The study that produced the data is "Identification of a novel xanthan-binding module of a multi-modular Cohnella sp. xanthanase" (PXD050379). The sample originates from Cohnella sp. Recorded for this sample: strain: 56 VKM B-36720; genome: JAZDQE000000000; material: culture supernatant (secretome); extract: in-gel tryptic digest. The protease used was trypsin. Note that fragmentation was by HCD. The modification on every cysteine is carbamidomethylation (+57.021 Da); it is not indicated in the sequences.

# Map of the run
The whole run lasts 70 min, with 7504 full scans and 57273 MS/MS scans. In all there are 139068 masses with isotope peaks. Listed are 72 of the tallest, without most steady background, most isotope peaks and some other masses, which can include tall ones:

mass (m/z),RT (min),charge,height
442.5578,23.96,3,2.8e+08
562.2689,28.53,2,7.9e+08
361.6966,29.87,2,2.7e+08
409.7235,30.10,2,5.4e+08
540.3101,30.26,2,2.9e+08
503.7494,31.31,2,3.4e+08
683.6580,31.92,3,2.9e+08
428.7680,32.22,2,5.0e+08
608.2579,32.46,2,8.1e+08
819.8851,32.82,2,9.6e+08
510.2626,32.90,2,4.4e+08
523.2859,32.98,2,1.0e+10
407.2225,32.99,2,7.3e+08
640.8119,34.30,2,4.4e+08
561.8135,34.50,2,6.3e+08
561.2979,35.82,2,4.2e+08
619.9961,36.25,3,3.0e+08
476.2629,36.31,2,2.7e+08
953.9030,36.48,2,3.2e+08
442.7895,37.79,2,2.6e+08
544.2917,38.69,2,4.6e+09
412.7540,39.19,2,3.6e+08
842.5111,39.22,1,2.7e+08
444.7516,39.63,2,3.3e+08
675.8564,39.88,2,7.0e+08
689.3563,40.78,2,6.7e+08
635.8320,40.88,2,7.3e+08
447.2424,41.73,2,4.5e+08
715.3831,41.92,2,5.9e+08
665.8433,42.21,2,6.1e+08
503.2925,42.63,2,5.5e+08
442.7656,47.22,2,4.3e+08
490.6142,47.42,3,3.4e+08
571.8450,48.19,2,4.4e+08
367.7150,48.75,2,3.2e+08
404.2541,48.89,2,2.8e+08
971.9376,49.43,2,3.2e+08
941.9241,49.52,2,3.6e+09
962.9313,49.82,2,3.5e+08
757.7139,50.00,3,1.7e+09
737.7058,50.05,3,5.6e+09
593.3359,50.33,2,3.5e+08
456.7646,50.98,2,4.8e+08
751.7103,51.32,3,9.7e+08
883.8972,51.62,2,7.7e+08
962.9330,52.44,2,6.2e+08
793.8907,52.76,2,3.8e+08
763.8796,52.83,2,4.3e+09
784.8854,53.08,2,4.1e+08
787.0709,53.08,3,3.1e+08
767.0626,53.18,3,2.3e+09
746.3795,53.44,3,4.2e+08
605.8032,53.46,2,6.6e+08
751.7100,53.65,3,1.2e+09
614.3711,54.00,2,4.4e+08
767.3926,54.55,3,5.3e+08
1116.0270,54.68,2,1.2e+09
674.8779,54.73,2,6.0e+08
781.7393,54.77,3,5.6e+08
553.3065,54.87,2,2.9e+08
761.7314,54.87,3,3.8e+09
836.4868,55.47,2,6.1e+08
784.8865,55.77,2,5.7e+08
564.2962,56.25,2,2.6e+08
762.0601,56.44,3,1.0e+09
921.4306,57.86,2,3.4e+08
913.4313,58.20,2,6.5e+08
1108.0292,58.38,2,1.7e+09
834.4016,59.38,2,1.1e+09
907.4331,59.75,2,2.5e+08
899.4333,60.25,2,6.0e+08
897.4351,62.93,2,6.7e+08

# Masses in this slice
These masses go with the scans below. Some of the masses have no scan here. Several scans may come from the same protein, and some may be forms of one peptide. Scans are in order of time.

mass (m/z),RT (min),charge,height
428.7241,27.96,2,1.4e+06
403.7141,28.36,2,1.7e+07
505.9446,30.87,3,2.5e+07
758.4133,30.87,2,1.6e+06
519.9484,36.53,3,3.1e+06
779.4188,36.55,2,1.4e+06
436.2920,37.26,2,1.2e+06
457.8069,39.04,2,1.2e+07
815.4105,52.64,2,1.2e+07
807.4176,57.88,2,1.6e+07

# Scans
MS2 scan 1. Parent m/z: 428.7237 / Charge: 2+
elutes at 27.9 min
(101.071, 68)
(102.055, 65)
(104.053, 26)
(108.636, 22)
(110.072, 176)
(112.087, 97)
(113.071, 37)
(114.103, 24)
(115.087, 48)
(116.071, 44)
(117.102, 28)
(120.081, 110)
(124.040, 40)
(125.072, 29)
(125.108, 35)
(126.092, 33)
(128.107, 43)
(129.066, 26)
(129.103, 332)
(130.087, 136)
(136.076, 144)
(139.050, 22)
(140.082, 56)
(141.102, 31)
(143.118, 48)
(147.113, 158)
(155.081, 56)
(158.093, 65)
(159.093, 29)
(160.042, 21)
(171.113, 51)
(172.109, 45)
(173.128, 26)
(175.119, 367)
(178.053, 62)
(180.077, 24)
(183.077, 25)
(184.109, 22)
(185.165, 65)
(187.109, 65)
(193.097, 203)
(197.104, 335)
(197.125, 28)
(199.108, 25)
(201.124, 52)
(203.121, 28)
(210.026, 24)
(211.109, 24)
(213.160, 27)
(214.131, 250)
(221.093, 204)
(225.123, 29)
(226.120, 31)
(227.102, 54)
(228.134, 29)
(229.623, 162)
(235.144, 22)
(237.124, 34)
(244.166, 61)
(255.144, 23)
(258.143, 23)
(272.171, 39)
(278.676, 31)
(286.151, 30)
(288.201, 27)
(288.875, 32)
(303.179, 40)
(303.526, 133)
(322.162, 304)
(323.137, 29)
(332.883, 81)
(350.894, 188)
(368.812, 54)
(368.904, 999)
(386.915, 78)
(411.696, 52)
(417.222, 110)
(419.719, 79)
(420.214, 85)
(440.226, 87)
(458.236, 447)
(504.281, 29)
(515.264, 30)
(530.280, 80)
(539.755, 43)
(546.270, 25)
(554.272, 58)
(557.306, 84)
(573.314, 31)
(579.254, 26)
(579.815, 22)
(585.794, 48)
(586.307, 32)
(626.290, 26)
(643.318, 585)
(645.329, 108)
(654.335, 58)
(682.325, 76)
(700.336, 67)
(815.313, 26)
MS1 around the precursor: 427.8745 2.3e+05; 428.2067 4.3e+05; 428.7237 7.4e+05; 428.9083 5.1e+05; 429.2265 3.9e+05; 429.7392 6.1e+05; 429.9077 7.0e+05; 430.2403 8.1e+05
Peak assignments:
175.119	y1 +R
303.179	y2 +Q
417.222	y3 +N
546.270	y4 +E
643.318	y5 +P
322.162	y5^2
214.131	b2 +GR
440.226	b4 +PE
554.272	b5 +N
682.325	b6 +Q
158.093	y1-17
286.151	y2-17
626.290	y5-17
197.104	b2-17
654.335	a6
419.719	parent-18^2
420.214	parent-17^2
101.071	Imm-Q
102.055	Imm-E
112.087	Imm-R-17
First choice: GRPENQR (prob. 95%)
From: Large ribosomal subunit protein uL30 (rpmD, A0ABT6T9A9, Cohnella hashimotonis)

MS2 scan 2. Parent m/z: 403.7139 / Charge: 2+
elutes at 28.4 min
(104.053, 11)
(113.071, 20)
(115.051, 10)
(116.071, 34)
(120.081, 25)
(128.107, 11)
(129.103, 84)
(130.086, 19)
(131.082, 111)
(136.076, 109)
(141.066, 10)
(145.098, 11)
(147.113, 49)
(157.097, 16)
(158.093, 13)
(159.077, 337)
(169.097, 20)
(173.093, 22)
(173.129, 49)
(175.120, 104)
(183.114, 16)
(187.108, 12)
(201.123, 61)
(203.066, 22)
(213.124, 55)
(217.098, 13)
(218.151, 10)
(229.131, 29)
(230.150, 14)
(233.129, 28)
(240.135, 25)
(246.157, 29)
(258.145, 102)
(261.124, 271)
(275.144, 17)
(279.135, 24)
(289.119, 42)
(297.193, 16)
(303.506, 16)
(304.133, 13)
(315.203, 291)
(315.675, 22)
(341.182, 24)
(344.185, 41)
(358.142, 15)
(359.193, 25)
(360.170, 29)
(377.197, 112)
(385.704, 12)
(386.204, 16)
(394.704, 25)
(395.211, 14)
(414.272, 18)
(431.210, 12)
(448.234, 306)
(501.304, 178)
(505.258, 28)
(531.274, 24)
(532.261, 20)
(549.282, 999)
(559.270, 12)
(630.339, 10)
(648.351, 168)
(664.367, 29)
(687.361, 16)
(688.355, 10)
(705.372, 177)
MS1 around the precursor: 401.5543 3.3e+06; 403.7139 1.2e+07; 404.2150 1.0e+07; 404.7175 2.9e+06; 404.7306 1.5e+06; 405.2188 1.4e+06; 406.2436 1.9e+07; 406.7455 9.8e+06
Peak assignments:
175.120	y1 +R
246.157	y2 +A
377.197	y3 +M
448.234	y4 +A
549.282	y5 +T
275.144	y5^2
648.351	y6 +V
705.372	y7 +G
159.077	b2 +TG
258.145	b3 +V
359.193	b4 +T
158.093	y1-17
229.131	y2-17
360.170	y3-17
431.210	y4-17
531.274	y5-18
532.261	y5-17
630.339	y6-18
315.675	y6-18^2
687.361	y7-18
344.185	y7-18^2
141.066	b2-18
240.135	b3-18
341.182	b4-18
131.082	a2
230.150	a3
394.704	parent-18^2
129.103	int GV-28
145.098	int TA-28
157.097	int GV
173.093	int TA
173.129	int VT-28
183.114	int VT-18
201.123	int VT
304.133	int TAM
104.053	Imm-M
First choice: TGVTAMAR (prob. 99%)
From: Acetolactate synthase small subunit (ilvN, A0ABT6TMW6, Cohnella hashimotonis)

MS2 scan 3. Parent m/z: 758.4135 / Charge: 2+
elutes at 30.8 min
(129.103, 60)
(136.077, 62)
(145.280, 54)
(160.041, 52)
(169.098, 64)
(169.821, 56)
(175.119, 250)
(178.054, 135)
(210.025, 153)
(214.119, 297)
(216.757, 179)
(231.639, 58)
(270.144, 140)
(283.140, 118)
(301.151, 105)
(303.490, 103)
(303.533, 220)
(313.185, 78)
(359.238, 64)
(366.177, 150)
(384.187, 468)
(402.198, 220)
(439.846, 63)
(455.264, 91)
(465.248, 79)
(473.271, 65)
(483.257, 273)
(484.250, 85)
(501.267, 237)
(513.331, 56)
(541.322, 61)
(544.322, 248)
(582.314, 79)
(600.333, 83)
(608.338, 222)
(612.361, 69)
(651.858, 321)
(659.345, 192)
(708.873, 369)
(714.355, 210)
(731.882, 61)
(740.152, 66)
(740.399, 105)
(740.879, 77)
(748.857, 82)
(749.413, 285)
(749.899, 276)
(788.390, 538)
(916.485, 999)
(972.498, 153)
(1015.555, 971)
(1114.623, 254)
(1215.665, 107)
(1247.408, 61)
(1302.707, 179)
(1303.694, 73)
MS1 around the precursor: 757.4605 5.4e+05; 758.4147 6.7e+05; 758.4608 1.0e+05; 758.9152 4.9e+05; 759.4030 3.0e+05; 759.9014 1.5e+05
Peak assignments:
175.119	y1 +R
359.238	y3 +AI
544.322	y5 +NA
659.345	y6 +D
788.390	y7 +E
916.485	y8 +K
1015.555	y9 +V
1114.623	y10 +V
1215.665	y11 +T
608.338	y11^2
1302.707	y12 +S
651.858	y12^2
708.873	y13^2 +N
214.119	b2 +VN
301.151	b3 +S
402.198	b4 +T
501.267	b5 +V
600.333	b6 +V
972.498	b9 +KED
283.140	b3-18
384.187	b4-18
483.257	b5-18
473.271	a5
749.413	parent-18^2
749.899	parent-17^2
First choice: VNSTVVKEDNAAIR (prob. 99%)
From: Large ribosomal subunit protein uL30 (rpmD, A0ABT6T9A9, Cohnella hashimotonis)

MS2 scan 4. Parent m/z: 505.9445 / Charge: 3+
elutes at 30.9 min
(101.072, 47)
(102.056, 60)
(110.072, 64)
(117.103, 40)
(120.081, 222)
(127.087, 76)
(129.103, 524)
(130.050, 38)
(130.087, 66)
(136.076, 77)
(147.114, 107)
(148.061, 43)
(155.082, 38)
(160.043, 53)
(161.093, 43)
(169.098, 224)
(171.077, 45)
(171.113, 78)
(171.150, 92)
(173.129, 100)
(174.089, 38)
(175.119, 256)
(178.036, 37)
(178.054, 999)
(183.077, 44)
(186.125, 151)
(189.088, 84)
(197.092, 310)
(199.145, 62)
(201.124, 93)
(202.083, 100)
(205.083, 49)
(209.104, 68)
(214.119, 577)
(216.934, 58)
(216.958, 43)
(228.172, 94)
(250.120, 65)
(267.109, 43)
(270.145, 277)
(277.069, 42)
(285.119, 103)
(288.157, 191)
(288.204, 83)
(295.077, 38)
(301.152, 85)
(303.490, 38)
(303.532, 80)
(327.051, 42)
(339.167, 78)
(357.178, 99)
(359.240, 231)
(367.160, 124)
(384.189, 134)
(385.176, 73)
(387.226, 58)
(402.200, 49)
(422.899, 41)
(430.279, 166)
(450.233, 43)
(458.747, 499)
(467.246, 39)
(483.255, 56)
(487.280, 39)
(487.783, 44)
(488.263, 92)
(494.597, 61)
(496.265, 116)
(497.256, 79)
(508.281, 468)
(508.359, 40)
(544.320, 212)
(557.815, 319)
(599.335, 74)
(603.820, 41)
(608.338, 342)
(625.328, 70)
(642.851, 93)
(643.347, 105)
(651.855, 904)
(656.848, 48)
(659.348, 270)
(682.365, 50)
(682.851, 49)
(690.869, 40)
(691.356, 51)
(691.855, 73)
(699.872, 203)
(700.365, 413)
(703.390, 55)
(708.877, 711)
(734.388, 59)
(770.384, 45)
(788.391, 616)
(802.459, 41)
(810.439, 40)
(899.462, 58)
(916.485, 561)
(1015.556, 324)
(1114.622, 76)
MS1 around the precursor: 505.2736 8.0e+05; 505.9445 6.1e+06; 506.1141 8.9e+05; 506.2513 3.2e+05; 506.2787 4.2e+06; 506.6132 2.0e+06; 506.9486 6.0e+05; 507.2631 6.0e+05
Same neutral mass as scan 3, at another charge and at about the same time. The peaks in common include scan 3's y6, y7, y8, y9, y10, y11^2, y12^2 and y13^2.
Peak assignments:
175.119	y1 +R
288.204	y2 +I
359.240	y3 +A
430.279	y4 +A
544.320	y5 +N
659.348	y6 +D
788.391	y7 +E
916.485	y8 +K
458.747	y8^2
1015.556	y9 +V
508.281	y9^2
1114.622	y10 +V
557.815	y10^2
608.338	y11^2 +T
651.855	y12^2 +S
708.877	y13^2 +N
214.119	b2 +VN
301.152	b3 +S
402.200	b4 +T
770.384	y7-18
899.462	y8-17
450.233	y8-17^2
599.335	y11-18^2
642.851	y12-18^2
643.347	y12-17^2
699.872	y13-18^2
700.365	y13-17^2
197.092	b2-17
384.189	b4-18
385.176	b4-17
483.255	b5-18
186.125	a2
161.093	int ST-28
171.077	int ST-18
171.150	int VV-28
173.129	int TV-28
174.089	int NS-28
189.088	int ST
199.145	int VV
201.124	int TV
202.083	int NS
228.172	int VK
270.145	int STV-18
288.157	int STV
387.226	int STVV
102.056	Imm-E
First choice: VNSTVVKEDNAAIR (prob. 99%)
From: Large ribosomal subunit protein uL30 (rpmD, A0ABT6T9A9, Cohnella hashimotonis)

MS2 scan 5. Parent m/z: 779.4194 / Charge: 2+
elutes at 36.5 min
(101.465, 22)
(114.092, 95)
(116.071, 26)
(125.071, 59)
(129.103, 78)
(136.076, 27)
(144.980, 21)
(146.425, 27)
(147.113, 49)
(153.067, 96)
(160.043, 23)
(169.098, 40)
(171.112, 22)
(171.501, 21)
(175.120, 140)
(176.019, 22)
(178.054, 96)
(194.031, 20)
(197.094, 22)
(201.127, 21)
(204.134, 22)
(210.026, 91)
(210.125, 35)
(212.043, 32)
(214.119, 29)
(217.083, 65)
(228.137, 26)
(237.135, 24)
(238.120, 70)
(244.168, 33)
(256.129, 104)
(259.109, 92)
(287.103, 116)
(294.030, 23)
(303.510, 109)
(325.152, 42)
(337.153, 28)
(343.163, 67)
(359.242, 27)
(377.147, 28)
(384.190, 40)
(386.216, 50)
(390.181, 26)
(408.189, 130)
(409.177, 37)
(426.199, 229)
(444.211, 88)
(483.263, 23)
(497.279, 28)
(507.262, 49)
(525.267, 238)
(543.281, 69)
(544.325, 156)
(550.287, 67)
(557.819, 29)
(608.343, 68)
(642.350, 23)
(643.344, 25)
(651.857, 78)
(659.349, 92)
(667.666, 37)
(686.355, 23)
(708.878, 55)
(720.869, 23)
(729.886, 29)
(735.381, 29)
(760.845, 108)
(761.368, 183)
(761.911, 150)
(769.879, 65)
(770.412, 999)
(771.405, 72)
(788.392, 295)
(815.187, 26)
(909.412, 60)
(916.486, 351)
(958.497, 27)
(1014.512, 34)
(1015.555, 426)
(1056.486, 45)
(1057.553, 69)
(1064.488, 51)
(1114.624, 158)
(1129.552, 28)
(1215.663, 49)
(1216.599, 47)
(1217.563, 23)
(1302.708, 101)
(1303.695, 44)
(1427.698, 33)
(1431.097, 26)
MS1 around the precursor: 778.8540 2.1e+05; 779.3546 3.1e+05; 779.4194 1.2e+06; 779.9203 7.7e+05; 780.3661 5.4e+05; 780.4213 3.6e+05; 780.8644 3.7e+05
Relative to scan 3, this peptide measures about 42.01 Da heavier. Shared peaks include that scan's y8, y9, y10, y11, y11^2, y12, y12^2 and y13^2. Moved by the same mass: scan 3's b2 to 256.129, b3 to 343.163, b4 to 444.211, b5 to 543.281, b6 to 642.350.
Peak assignments:
175.120	y1 +R
359.242	y3 +AI
544.325	y5 +NA
659.349	y6 +D
788.392	y7 +E
916.486	y8 +K
1015.555	y9 +V
1114.624	y10 +V
557.819	y10^2
1215.663	y11 +T
608.343	y11^2
1302.708	y12 +S
651.857	y12^2
708.878	y13^2 +N
256.129	b2 +(+42.01)-VN
343.163	b3 +S
444.211	b4 +T
543.281	b5 +V
642.350	b6 +V
1014.512	b9 +KED
643.344	y12-17^2
238.120	b2-18
325.152	b3-18
426.199	b4-18
525.267	b5-18
114.092	a1
228.137	a2
770.412	parent-18^2
First choice: (+42.01)-VNSTVVKEDNAAIR (prob. 85%)
From: Large ribosomal subunit protein uL30 (rpmD, A0ABT6T9A9, Cohnella hashimotonis)

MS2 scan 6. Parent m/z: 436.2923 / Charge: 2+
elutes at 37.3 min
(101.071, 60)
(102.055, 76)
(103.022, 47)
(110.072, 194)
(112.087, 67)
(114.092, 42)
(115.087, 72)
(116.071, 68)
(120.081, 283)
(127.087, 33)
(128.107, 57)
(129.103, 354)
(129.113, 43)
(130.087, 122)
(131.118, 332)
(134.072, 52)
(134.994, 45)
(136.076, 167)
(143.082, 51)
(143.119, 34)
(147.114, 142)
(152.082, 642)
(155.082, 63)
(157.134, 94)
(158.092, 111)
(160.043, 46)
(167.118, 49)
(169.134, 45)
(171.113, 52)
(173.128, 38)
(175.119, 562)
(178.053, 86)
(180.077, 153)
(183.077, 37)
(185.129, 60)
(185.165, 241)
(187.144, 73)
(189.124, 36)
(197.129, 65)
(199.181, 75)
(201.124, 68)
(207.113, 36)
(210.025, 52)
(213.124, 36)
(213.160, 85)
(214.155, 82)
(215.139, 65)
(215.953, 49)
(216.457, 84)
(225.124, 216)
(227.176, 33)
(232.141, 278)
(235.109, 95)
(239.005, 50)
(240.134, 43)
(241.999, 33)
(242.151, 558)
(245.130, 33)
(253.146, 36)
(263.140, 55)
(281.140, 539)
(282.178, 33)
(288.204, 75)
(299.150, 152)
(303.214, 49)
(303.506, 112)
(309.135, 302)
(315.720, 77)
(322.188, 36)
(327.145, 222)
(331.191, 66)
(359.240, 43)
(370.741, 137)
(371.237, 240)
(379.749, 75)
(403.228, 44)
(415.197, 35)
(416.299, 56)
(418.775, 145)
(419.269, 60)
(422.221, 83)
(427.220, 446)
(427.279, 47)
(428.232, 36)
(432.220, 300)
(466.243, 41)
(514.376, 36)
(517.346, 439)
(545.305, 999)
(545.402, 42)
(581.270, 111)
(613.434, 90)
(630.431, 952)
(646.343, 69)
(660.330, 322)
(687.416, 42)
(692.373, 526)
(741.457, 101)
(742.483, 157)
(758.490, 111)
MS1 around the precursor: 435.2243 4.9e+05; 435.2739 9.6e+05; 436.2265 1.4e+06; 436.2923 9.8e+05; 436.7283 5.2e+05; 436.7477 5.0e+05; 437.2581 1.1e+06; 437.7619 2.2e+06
Peak assignments:
175.119	y1 +R
303.214	y2 +K
416.299	y3 +L
517.346	y4 +T
630.431	y5 +I
315.720	y5^2
758.490	y6 +Q
379.749	y6^2
242.151	b2 +LQ
158.092	y1-17
741.457	y6-17
370.741	y6-18^2
371.237	y6-17^2
225.124	b2-17
214.155	a2
101.071	Imm-Q
112.087	Imm-R-17
129.113	Imm-R
First choice: LQITLKR (prob. 95%)
From: Large ribosomal subunit protein uL30 (rpmD, A0ABT6T9A9, Cohnella hashimotonis)

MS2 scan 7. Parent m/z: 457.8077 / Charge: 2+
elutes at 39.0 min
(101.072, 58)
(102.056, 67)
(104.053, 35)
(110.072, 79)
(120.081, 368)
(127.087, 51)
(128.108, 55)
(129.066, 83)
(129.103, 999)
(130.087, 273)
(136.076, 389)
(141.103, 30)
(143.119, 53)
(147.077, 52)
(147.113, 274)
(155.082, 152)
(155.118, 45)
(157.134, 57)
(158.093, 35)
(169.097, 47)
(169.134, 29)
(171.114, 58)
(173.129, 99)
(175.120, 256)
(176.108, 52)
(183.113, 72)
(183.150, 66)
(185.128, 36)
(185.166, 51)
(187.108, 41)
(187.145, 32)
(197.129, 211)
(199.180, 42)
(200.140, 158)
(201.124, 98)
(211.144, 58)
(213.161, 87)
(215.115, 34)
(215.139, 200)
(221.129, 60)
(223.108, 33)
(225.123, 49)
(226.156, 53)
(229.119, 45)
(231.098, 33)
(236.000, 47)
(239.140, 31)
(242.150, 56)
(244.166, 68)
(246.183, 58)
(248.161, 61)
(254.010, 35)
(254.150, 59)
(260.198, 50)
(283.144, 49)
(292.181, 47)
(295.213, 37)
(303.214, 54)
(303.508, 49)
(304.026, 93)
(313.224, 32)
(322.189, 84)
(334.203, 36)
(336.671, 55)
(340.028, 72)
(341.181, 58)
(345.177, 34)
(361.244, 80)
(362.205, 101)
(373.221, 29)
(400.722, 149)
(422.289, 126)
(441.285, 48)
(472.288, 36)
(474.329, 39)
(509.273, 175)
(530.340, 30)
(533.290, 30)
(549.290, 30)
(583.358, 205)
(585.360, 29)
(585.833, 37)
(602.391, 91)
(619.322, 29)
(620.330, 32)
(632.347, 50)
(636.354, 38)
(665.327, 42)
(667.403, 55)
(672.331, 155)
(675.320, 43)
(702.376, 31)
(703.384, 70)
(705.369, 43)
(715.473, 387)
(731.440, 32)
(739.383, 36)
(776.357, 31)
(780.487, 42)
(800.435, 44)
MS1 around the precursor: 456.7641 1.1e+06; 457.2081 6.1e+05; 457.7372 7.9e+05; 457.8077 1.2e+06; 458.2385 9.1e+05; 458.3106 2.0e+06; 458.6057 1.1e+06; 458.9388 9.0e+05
Peak assignments:
147.113	y1 +K
260.198	y2 +L
361.244	y3 +T
474.329	y4 +I
602.391	y5 +Q
715.473	y6 +L
422.289	y7^2 +K
200.140	b2 +AK
313.224	b3 +L
441.285	b4 +Q
129.103	y1-18
130.087	y1-17
585.360	y5-17
183.113	b2-17
295.213	b3-18
101.072	Imm-Q
First choice: AKLQITLK (prob. 99%)
From: Large ribosomal subunit protein uL30 (rpmD, A0ABT6T9A9, Cohnella hashimotonis)

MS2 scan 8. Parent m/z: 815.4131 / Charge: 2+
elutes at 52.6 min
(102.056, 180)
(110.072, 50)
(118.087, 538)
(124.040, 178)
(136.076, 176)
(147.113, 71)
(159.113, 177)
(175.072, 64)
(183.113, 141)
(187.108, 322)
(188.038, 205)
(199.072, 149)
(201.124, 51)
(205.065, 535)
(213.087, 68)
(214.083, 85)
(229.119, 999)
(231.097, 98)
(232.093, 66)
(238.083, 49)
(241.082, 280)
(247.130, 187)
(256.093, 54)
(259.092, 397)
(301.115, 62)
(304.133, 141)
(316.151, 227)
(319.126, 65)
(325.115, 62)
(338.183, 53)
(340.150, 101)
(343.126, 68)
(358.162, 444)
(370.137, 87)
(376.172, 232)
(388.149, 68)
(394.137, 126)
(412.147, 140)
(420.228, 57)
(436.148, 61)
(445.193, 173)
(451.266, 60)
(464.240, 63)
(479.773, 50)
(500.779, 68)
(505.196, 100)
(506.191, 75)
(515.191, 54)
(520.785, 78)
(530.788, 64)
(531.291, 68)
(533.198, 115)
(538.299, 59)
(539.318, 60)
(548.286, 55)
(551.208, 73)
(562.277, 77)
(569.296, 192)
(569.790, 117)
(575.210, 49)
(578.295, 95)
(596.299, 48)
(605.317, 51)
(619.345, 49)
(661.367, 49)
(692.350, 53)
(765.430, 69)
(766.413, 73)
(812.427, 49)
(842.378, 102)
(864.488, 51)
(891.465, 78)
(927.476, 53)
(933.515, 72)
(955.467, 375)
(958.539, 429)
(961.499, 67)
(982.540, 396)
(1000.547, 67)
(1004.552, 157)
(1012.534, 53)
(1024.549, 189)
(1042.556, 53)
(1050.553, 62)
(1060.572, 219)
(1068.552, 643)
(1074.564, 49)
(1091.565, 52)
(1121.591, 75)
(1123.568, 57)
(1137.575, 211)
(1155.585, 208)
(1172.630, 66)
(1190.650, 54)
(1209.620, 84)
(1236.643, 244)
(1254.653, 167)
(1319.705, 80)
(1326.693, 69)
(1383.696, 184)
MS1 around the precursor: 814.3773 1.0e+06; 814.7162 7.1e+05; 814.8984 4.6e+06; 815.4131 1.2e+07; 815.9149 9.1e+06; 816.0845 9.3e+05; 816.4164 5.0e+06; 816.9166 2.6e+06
Peak assignments:
118.087	y1 +V
247.130	y2 +E
376.172	y3 +E
562.277	y5 +SV
1012.534	y9
1326.693	y12 +NTV
205.065	b2 +GM(+15.99)
304.133	b3 +V
842.378	b8
955.467	b9 +L
1068.552	b10 +I
1155.585	b11 +S
578.295	b11^2
1254.653	b12 +V
1383.696	b13 +E
692.350	b13^2
229.119	y2-18
358.162	y3-18
891.465	b9-64
1004.552	b10-64
1137.575	b11-18
569.296	b11-18^2
1190.650	b12-64
1236.643	b12-18
1319.705	b13-64
927.476	a9
159.113	int VS-28
183.113	int TV-18
187.108	int VS
201.124	int TV
231.097	int EE-28
241.082	int EE-18
259.092	int EE
316.151	int SVE
338.183	int SHL
445.193	int SVEE
451.266	int SHLI
102.056	Imm-E
110.072	Imm-H
First choice: GM(+15.99)VNTVSHLISVEEV (prob. 99%)
From: Large ribosomal subunit protein uL30 (rpmD, A0ABT6T9A9, Cohnella hashimotonis)

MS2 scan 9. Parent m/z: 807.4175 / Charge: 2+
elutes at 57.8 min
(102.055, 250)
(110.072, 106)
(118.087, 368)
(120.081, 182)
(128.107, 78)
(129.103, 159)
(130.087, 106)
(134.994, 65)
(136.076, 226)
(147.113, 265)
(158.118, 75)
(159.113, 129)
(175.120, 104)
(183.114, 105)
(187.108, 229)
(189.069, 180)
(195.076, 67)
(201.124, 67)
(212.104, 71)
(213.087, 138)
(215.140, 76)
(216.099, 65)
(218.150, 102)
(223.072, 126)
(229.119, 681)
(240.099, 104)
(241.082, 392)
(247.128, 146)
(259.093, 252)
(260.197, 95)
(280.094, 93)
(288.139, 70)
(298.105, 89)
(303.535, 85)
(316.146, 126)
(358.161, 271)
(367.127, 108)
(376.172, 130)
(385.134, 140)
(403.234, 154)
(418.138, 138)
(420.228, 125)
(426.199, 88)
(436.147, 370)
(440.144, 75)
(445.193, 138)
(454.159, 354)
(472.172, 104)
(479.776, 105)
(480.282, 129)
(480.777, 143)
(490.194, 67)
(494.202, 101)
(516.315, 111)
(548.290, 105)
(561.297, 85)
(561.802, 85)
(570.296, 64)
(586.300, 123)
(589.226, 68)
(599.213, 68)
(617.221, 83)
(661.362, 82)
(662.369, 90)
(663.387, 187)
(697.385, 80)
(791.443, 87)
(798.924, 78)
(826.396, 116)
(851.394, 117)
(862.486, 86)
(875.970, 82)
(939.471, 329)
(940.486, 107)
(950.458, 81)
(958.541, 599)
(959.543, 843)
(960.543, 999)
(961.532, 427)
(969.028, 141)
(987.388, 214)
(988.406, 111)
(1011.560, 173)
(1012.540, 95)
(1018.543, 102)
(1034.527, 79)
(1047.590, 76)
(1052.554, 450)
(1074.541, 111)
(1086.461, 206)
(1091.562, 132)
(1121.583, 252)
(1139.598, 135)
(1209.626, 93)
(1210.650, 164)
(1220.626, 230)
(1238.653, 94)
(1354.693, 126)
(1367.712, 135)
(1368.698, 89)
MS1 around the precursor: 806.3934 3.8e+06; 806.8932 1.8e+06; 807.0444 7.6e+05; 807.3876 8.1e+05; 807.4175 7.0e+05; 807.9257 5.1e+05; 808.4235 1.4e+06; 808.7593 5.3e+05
Relative to scan 8, the neutral mass is about 15.99 Da lighter. Shared peaks include scan 8's y1, y2, y3 and y9. Moved by the same mass: scan 8's b2 to 189.069, b3 to 288.139, b8 to 826.396, b9 to 939.471, b10 to 1052.554.
Peak assignments:
118.087	y1 +V
247.128	y2 +E
376.172	y3 +E
1012.540	y9
189.069	b2 +GM
288.139	b3 +V
826.396	b8
939.471	b9 +L
1052.554	b10 +I
1139.598	b11 +S
570.296	b11^2
1238.653	b12 +V
1367.712	b13 +E
229.119	y2-18
358.161	y3-18
1034.527	b10-18
1121.583	b11-18
561.297	b11-18^2
1220.626	b12-18
445.193	int SVEE
102.055	Imm-E
110.072	Imm-H
561.802	b11-18^2+i
First choice: GMVNTVSHLISVEEV (prob. 99%)
From: Large ribosomal subunit protein uL30 (rpmD, A0ABT6T9A9, Cohnella hashimotonis)

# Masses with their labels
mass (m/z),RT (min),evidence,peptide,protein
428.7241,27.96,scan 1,GRPENQR,rpmD
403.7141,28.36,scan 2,TGVTAMAR,ilvN
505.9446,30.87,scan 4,VNSTVVKEDNAAIR,rpmD
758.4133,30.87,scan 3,VNSTVVKEDNAAIR,rpmD
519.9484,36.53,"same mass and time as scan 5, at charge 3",(+42.01)-VNSTVVKEDNAAIR,rpmD
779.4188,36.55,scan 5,(+42.01)-VNSTVVKEDNAAIR,rpmD
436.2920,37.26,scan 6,LQITLKR,rpmD
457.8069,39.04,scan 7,AKLQITLK,rpmD
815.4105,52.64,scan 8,GM(+15.99)VNTVSHLISVEEV,rpmD
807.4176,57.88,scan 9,GMVNTVSHLISVEEV,rpmD

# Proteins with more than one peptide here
- Scans 1, 3, 4, 5, 6, 7, 8 and 9: 5 peptides of Large ribosomal subunit protein uL30 (rpmD, A0ABT6T9A9, Cohnella hashimotonis). These scans cover residues 2-10, 14-20 and 31-59 of its 59 residues.